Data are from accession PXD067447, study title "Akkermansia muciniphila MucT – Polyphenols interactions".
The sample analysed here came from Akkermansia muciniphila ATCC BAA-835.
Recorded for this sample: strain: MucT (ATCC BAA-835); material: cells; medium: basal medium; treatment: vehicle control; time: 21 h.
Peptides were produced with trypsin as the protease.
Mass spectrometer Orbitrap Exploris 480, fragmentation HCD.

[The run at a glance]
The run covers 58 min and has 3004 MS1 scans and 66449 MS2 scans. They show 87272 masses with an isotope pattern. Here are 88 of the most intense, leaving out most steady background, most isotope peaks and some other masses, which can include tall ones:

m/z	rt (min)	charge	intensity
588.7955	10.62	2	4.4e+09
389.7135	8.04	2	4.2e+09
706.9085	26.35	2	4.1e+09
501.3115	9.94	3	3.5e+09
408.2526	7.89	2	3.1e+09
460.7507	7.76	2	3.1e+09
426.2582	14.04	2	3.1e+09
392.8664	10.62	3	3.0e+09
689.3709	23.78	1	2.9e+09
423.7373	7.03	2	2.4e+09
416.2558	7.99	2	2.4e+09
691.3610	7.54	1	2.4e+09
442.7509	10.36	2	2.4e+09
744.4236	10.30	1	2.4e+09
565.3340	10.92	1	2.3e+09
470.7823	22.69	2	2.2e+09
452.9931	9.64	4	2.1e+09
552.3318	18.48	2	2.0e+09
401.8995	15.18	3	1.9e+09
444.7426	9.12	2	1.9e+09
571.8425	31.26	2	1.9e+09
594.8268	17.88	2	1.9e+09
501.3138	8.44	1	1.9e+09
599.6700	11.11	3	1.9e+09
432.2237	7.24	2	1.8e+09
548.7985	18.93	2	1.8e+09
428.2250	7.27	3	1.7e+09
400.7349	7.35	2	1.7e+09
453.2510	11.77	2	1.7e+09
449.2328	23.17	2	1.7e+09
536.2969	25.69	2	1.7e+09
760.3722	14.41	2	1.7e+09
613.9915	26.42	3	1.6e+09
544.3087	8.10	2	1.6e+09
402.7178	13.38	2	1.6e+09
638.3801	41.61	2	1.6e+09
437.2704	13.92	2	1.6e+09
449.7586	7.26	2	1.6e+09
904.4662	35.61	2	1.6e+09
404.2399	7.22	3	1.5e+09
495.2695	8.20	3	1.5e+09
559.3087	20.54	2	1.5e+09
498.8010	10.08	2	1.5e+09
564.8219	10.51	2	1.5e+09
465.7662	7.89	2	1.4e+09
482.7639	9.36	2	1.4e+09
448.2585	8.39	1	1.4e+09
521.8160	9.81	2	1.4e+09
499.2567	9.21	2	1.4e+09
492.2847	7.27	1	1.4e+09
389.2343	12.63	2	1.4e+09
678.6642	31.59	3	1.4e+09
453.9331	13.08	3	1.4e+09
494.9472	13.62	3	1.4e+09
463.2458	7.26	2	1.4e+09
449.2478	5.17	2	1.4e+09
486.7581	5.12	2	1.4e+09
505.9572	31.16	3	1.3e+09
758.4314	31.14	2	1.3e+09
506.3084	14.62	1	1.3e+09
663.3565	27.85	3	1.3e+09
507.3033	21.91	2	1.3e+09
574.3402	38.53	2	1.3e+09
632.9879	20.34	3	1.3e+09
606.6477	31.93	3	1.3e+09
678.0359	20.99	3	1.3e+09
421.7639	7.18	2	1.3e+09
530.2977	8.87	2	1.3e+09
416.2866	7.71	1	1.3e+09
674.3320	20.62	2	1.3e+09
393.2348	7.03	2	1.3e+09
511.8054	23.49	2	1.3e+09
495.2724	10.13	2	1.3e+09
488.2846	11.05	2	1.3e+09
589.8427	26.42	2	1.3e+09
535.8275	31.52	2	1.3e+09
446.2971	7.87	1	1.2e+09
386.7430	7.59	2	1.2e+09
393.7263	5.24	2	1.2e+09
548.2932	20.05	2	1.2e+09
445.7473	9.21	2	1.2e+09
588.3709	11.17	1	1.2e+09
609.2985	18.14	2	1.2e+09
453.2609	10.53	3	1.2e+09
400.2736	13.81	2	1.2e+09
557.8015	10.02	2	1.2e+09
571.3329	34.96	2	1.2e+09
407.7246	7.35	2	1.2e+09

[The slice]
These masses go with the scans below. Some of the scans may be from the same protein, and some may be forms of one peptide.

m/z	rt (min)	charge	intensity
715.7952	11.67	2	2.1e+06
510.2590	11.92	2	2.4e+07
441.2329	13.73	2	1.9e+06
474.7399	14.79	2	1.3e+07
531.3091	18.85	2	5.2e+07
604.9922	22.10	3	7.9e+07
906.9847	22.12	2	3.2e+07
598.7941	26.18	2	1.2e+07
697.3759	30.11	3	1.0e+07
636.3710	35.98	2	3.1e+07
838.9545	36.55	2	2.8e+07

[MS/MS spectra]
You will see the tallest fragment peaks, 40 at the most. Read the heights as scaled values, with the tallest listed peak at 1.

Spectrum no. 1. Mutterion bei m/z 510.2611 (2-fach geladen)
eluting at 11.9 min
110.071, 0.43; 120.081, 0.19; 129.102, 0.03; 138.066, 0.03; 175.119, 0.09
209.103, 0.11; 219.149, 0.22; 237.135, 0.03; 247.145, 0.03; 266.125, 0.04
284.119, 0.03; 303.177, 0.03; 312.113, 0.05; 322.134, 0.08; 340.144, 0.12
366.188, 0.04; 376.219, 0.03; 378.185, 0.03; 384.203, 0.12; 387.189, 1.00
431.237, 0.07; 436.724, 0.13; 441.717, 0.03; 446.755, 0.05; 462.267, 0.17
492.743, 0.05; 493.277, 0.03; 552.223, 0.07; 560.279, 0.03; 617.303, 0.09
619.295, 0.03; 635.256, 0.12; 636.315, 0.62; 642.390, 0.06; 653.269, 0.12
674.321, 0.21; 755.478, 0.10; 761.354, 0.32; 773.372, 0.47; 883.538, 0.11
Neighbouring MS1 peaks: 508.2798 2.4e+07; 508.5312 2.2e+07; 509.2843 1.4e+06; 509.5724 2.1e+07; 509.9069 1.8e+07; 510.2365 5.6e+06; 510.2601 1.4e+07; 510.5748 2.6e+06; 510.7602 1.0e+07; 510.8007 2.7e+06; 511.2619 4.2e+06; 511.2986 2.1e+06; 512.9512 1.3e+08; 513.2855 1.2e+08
Assigned peaks:
m/z 175.119: y(1)
m/z 462.267: y(4)
m/z 636.315: y(5)
m/z 773.372: y(6)
m/z 387.189: y(6)++
m/z 436.724: y(7)++
m/z 247.145: b(2)
m/z 384.203: b(3)
m/z 378.185: y(6)-H2O++
m/z 366.188: b(3)-H2O
m/z 219.149: a(2)
m/z 237.135: int(VH)
m/z 284.119: int(HC(pam)-CO)
m/z 312.113: int(HC(pam))
m/z 110.071: imm H
m/z 120.081: imm F
Peptide: FVHC(pam)SLSR (90%)
Protein: CTP synthase (pyrG, B2ULX0)

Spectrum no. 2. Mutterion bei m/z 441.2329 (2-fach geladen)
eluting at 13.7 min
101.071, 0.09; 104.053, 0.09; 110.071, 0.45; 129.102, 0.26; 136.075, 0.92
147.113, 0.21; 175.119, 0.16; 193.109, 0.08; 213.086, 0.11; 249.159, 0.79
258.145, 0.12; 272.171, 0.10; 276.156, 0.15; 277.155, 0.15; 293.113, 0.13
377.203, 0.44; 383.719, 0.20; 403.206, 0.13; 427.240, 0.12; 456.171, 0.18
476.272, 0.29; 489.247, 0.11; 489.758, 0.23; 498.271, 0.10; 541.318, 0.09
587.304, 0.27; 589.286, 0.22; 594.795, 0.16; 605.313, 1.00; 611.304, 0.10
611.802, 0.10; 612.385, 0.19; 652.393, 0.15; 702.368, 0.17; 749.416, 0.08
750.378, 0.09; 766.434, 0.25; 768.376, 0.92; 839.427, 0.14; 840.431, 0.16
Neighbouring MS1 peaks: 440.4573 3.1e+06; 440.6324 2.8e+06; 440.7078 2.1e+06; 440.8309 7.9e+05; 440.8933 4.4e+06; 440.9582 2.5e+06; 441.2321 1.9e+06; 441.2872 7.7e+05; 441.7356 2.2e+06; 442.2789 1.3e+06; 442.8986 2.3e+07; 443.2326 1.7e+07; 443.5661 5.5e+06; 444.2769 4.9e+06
Assigned peaks:
m/z 147.113: y(1)
m/z 276.156: y(2)
m/z 377.203: y(3)
m/z 476.272: y(4)
m/z 605.313: y(5)
m/z 768.376: y(6)
m/z 277.155: b(2)
m/z 129.102: y(1)-H2O
m/z 258.145: y(2)-H2O
m/z 587.304: y(5)-H2O
m/z 249.159: a(2)
m/z 293.113: int(YE)
m/z 136.075: imm Y
Peptide: LYEVTEK (99%)
Protein: CTP synthase (pyrG, B2ULX0)
Probable co-eluting peptide: INDDNPNHHLWNNR (4+, m/z 440.46): y(1) 175.119, y(3) 403.206, y(4) 589.286, y(5) 702.368, y(6) 839.427

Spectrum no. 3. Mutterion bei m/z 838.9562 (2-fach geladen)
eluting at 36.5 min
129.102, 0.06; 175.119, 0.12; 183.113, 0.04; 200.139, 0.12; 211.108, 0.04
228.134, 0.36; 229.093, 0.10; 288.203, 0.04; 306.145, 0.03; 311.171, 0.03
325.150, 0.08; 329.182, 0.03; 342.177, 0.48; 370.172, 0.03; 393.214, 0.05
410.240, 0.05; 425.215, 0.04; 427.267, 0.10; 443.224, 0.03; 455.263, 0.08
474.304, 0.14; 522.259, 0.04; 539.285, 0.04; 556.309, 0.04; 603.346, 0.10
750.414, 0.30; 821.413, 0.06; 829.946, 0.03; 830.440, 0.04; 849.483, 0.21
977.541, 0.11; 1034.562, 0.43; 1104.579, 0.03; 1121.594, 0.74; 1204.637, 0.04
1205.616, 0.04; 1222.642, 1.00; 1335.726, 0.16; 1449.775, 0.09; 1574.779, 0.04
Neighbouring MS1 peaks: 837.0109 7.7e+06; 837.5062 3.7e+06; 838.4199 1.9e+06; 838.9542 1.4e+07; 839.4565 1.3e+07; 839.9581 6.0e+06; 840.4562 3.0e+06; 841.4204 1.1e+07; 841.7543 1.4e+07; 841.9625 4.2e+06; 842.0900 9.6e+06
Assigned peaks:
m/z 175.119: y(1)
m/z 288.203: y(2)
m/z 474.304: y(4)
m/z 603.346: y(5)
m/z 750.414: y(6)
m/z 849.483: y(7)
m/z 977.541: y(8)
m/z 1034.562: y(9)
m/z 1121.594: y(10)
m/z 1222.642: y(11)
m/z 1335.726: y(12)
m/z 1449.775: y(13)
m/z 228.134: b(2)
m/z 342.177: b(3)
m/z 455.263: b(4)
m/z 556.309: b(5)
m/z 1204.637: y(11)-H2O
m/z 1205.616: y(11)-NH3
m/z 211.108: b(2)-NH3
m/z 325.150: b(3)-NH3
m/z 539.285: b(5)-NH3
m/z 200.139: a(2)
m/z 427.267: a(4)
m/z 829.946: precursor-H2O++
m/z 830.440: precursor-NH3++
m/z 229.093: int(NN)
m/z 311.171: int(NLT-H2O)
m/z 329.182: int(NLT)
m/z 443.224: int(NNLT)
Peptide: LNNLTSGQVFESVLR (99%)
Protein: CTP synthase (pyrG, B2ULX0)

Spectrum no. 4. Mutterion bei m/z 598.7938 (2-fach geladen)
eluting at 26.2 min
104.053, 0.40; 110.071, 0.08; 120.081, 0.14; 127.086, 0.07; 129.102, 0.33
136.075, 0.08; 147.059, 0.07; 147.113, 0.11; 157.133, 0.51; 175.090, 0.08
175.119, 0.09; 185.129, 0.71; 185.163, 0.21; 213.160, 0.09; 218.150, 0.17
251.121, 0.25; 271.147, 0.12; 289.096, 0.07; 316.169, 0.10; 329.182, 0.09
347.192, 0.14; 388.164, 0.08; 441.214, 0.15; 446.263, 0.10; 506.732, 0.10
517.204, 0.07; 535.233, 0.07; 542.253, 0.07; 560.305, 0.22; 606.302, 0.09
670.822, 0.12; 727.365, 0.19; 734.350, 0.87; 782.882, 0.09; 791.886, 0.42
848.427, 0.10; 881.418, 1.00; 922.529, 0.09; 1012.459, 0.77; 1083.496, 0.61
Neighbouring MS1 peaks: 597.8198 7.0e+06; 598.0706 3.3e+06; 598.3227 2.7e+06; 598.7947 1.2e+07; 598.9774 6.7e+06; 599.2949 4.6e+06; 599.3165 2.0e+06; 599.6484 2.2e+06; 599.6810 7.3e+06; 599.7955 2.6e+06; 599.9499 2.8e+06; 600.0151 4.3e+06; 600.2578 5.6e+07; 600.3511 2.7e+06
Assigned peaks:
m/z 147.113: y(1)
m/z 218.150: y(2)
m/z 347.192: y(3)
m/z 446.263: y(4)
m/z 560.305: y(5)
m/z 734.350: y(6)
m/z 881.418: y(7)
m/z 441.214: y(7)++
m/z 1012.459: y(8)
m/z 506.732: y(8)++
m/z 1083.496: y(9)
m/z 542.253: y(9)++
m/z 185.129: b(2)
m/z 316.169: b(3)
m/z 129.102: y(1)-H2O
m/z 329.182: y(3)-H2O
m/z 157.133: a(2)
m/z 289.096: int(C(pam)N)
m/z 388.164: int(C(pam)NV)
m/z 517.204: int(C(pam)NVE)
m/z 535.233: int(FC(pam)NV)
m/z 104.053: imm M
m/z 120.081: imm F
Peptide: IAMFC(pam)NVEAK (90%)
Protein: CTP synthase (pyrG, B2ULX0)

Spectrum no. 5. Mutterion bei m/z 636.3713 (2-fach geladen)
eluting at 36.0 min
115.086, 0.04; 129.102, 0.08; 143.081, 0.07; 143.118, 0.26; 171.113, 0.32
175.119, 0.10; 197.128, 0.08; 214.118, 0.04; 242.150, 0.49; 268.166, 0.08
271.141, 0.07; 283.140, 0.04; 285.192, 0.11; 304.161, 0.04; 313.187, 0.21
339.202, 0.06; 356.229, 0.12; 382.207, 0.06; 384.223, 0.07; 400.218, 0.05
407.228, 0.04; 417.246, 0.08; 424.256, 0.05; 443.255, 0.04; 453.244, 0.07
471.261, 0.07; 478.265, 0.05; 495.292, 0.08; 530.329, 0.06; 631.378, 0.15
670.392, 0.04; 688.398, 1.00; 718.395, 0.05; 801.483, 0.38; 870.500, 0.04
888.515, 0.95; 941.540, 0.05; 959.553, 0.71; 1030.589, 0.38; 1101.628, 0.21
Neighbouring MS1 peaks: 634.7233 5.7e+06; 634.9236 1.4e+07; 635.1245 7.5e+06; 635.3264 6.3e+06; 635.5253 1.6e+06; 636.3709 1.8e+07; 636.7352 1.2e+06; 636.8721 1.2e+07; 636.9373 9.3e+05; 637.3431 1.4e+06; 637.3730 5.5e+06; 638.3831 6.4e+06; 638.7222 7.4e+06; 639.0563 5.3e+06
Assigned peaks:
m/z 175.119: y(1)
m/z 304.161: y(2)
m/z 417.246: y(3)
m/z 530.329: y(4)
m/z 631.378: y(5)
m/z 688.398: y(6)
m/z 801.483: y(7)
m/z 888.515: y(8)
m/z 959.553: y(9)
m/z 1030.589: y(10)
m/z 1101.628: y(11)
m/z 171.113: b(2)
m/z 242.150: b(3)
m/z 313.187: b(4)
m/z 384.223: b(5)
m/z 471.261: b(6)
m/z 400.218: y(3)-NH3
m/z 670.392: y(6)-H2O
m/z 870.500: y(8)-H2O
m/z 941.540: y(9)-H2O
m/z 453.244: b(6)-H2O
m/z 143.118: a(2)
m/z 285.192: a(4)
m/z 356.229: a(5)
m/z 115.086: int(AA-CO)
m/z 143.081: int(AA)
m/z 214.118: int(AAA)
Peptide: GLAAASIGTLLER (99%)
Protein: CTP synthase (pyrG, B2ULX0)

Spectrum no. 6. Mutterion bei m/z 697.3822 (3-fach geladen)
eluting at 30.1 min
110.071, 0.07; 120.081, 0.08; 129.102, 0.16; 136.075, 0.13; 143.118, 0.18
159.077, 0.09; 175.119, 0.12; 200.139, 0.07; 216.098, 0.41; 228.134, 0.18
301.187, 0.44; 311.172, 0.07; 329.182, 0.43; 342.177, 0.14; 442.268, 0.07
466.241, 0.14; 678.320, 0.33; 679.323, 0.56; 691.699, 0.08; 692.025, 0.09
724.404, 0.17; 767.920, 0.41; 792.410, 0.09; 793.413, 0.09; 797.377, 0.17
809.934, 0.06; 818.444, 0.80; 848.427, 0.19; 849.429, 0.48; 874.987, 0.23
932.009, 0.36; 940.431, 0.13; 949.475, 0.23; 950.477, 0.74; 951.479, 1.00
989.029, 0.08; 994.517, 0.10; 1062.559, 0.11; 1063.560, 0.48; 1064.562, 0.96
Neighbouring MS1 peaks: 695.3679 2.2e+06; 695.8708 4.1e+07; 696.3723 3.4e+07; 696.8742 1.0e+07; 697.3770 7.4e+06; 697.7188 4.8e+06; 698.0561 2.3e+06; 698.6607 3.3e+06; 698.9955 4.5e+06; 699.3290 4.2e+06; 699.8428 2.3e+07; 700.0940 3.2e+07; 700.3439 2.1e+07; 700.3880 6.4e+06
Against scan 3, the neutral mass is about 413.23 Da heavier. Shared peaks include that scan's b(2), b(3) and y(1).
Assigned peaks:
m/z 175.119: y(1)
m/z 724.404: y(12)++
m/z 767.920: y(13)++
m/z 818.444: y(14)++
m/z 874.987: y(15)++
m/z 932.009: y(16)++
m/z 989.029: y(17)++
m/z 228.134: b(2)
m/z 342.177: b(3)
m/z 809.934: y(14)-NH3++
m/z 200.139: a(2)
m/z 311.172: int(NLT-H2O)
m/z 329.182: int(NLT)
m/z 120.081: imm F
Peptide: LNNLTSGQVFESVLRKER (90%)
Protein: CTP synthase (pyrG, B2ULX0)

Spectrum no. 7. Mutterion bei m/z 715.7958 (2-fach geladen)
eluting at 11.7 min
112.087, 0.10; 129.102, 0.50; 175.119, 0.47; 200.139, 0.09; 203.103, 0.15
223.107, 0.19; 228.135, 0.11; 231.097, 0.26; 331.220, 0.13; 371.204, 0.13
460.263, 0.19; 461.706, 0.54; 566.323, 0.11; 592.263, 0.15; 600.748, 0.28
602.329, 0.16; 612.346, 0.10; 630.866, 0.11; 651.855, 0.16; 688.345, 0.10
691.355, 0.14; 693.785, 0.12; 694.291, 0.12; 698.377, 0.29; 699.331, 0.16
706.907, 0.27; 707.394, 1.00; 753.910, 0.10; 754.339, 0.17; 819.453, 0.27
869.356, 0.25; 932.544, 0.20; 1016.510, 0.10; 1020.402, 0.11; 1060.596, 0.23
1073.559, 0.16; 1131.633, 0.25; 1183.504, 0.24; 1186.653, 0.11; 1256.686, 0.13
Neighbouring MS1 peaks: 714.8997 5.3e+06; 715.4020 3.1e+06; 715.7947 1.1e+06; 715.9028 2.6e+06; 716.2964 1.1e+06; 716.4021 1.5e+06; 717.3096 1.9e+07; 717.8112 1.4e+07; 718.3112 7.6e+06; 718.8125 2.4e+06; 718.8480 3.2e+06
Assigned peaks:
m/z 175.119: y(1)
m/z 331.220: y(2)
m/z 460.263: y(3)
m/z 461.706: y(7)++
m/z 600.748: y(9)++
m/z 231.097: b(2)
m/z 1020.402: y(8)-NH3
m/z 203.103: a(2)
m/z 112.087: imm R-NH3
Peptide: TEYDMSEDERR (99%)
Protein: CTP synthase (pyrG, B2ULX0)

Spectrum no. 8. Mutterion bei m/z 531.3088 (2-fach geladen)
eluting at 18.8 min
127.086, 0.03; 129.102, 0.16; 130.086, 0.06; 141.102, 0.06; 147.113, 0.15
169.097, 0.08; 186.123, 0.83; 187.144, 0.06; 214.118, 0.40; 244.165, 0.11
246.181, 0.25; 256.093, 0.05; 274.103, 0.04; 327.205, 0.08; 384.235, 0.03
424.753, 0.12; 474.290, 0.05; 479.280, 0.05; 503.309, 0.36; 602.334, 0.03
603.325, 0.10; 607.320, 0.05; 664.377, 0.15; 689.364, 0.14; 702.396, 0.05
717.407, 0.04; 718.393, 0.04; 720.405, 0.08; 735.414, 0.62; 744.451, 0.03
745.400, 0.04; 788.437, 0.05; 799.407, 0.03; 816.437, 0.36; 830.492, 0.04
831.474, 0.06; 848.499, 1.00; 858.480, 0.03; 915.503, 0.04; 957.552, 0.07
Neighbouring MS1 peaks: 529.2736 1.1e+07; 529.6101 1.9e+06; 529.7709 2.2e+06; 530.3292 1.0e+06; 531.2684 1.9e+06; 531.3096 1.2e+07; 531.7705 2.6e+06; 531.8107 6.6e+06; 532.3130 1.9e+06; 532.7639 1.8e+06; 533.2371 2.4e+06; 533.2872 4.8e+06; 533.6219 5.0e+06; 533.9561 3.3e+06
Assigned peaks:
m/z 147.113: y(1)
m/z 246.181: y(2)
m/z 664.377: y(5)
m/z 735.414: y(6)
m/z 848.499: y(7)
m/z 424.753: y(7)++
m/z 474.290: y(8)++
m/z 214.118: b(2)
m/z 327.205: b(3)
m/z 816.437: b(7)
m/z 915.503: b(8)
m/z 129.102: y(1)-H2O
m/z 130.086: y(1)-NH3
m/z 717.407: y(6)-H2O
m/z 718.393: y(6)-NH3
m/z 830.492: y(7)-H2O
m/z 831.474: y(7)-NH3
m/z 799.407: b(7)-NH3
m/z 186.123: a(2)
Peptide: NVIAFRDVK (99%)
Protein: CTP synthase (pyrG, B2ULX0)
Probable co-eluting peptide: DGTVSGGMIPK (2+, m/z 531.27): y(2) 244.165, b(3) 274.103, y(6) 602.334, y(7) 689.364, y(8) 788.437

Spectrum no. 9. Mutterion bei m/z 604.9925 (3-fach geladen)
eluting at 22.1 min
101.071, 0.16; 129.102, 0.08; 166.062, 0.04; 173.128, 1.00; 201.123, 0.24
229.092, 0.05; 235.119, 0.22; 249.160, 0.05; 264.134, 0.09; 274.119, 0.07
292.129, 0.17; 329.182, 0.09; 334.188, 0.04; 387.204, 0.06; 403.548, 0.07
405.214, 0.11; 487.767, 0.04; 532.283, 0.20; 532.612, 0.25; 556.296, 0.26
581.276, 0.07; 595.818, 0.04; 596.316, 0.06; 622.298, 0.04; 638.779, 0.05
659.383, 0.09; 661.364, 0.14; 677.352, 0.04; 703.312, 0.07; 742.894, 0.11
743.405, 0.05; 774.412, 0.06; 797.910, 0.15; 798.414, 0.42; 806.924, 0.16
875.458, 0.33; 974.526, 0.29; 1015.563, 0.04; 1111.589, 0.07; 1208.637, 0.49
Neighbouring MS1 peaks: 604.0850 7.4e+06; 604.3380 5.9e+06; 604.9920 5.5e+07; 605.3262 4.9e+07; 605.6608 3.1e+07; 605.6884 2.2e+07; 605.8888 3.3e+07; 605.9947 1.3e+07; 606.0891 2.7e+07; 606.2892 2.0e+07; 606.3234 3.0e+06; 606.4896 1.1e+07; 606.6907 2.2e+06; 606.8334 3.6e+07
Assigned peaks:
m/z 659.383: y(5)
m/z 774.412: y(6)
m/z 875.458: y(7)
m/z 974.526: y(8)
m/z 487.767: y(8)++
m/z 1111.589: y(9)
m/z 556.296: y(9)++
m/z 1208.637: y(10)
m/z 661.364: y(11)++
m/z 742.894: y(12)++
m/z 806.924: y(13)++
m/z 201.123: b(2)
m/z 329.182: b(3)
m/z 595.818: y(10)-H2O++
m/z 798.414: y(13)-NH3++
m/z 173.128: a(2)
m/z 235.119: int(PH)
m/z 264.134: int(QY-CO)
m/z 292.129: int(QY)
m/z 334.188: int(PHV)
m/z 405.214: int(QYI)
m/z 101.071: imm Q
m/z 596.316: y(10)-H2O++ 13C
Peptide: TVQYIPHVTDEIKNR (99%)
Protein: CTP synthase (pyrG, B2ULX0)

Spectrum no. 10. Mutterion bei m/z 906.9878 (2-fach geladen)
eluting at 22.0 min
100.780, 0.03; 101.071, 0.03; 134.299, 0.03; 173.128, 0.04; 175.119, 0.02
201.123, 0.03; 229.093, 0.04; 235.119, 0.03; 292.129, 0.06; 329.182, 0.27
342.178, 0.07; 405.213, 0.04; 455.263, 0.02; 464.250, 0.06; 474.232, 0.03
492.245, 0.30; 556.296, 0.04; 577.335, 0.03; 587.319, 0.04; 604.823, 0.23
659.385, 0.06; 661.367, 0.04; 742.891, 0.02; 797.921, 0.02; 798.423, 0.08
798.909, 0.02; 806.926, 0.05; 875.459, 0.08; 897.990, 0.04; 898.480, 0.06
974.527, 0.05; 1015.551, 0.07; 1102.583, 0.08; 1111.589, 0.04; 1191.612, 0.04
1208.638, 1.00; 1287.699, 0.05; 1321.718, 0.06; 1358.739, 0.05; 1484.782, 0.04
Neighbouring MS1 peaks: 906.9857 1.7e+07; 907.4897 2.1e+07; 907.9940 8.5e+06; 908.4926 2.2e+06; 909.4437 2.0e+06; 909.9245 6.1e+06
The same neutral mass as scan 9, at another charge and at about the same time. Shared peaks include scan 9's y(7), y(8), y(9), y(9)++, y(10), y(11)++, y(12)++ and y(13)++.
Assigned peaks:
m/z 175.119: y(1)
m/z 659.385: y(5)
m/z 875.459: y(7)
m/z 974.527: y(8)
m/z 1111.589: y(9)
m/z 556.296: y(9)++
m/z 1208.638: y(10)
m/z 604.823: y(10)++
m/z 1321.718: y(11)
m/z 661.367: y(11)++
m/z 1484.782: y(12)
m/z 742.891: y(12)++
m/z 806.926: y(13)++
m/z 201.123: b(2)
m/z 329.182: b(3)
m/z 492.245: b(4)
m/z 1191.612: y(10)-NH3
m/z 797.921: y(13)-H2O++
m/z 474.232: b(4)-H2O
m/z 587.319: b(5)-H2O
m/z 173.128: a(2)
m/z 464.250: a(4)
m/z 235.119: int(PH)
m/z 292.129: int(QY)
m/z 405.213: int(QYI)
m/z 101.071: imm Q
Peptide: TVQYIPHVTDEIKNR (99%)
Protein: CTP synthase (pyrG, B2ULX0)

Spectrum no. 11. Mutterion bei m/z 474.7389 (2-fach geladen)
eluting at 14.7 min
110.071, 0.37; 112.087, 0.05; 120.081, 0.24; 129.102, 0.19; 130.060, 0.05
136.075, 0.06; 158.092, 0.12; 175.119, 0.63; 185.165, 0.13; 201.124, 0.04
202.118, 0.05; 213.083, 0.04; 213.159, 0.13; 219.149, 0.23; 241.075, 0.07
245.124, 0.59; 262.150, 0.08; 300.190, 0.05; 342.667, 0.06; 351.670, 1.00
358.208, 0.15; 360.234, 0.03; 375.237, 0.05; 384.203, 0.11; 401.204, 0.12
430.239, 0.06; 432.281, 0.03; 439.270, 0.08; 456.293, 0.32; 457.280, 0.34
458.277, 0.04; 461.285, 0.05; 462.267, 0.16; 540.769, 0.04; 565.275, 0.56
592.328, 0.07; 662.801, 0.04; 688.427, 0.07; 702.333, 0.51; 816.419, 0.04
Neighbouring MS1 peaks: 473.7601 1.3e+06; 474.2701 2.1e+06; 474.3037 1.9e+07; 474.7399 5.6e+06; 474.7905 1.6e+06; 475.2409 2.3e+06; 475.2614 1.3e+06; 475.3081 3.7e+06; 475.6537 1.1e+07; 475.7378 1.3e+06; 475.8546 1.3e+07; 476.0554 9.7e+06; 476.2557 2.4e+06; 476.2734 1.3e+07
Against scan 1, the neutral mass is about 71.04 Da lighter. Recurring here: scan 1's b(3), y(1) and y(4). Shifted by that mass, divided by the ion's charge: scan 1's y(5) to 565.275, y(6) to 702.333, y(6)++ to 351.670, y(7)++ to 401.204.
Assigned peaks:
m/z 175.119: y(1)
m/z 262.150: y(2)
m/z 375.237: y(3)
m/z 462.267: y(4)
m/z 565.275: y(5)
m/z 702.333: y(6)
m/z 351.670: y(6)++
m/z 401.204: y(7)++
m/z 384.203: b(3)
m/z 158.092: y(1)-NH3
m/z 245.124: y(2)-NH3
m/z 358.208: y(3)-NH3
m/z 342.667: y(6)-H2O++
m/z 219.149: a(2)
m/z 201.124: int(SL)
m/z 241.075: int(HC)
m/z 110.071: imm H
m/z 112.087: imm R-NH3
m/z 120.081: imm F
Peptide: FVHCSLSR (99%)
Protein: CTP synthase (pyrG, B2ULX0)

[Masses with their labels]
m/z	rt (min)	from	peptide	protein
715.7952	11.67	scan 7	TEYDMSEDERR	pyrG
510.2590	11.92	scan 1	FVHC(pam)SLSR	pyrG
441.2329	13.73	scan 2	LYEVTEK	pyrG
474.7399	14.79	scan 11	FVHCSLSR	pyrG
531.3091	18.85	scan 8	NVIAFRDVK	pyrG
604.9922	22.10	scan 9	TVQYIPHVTDEIKNR	pyrG
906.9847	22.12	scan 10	TVQYIPHVTDEIKNR	pyrG
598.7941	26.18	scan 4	IAMFC(pam)NVEAK	pyrG
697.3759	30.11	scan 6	LNNLTSGQVFESVLRKER	pyrG
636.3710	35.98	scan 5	GLAAASIGTLLER	pyrG
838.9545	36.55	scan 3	LNNLTSGQVFESVLR	pyrG

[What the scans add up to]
- Scans 1, 2, 3, 4, 5, 6, 7, 8, 9, 10 and 11: 9 peptides of CTP synthase (pyrG, B2ULX0). These scans cover residues 17-29, 77-102, 110-131, 212-222 and 224-242 of its 535 residues.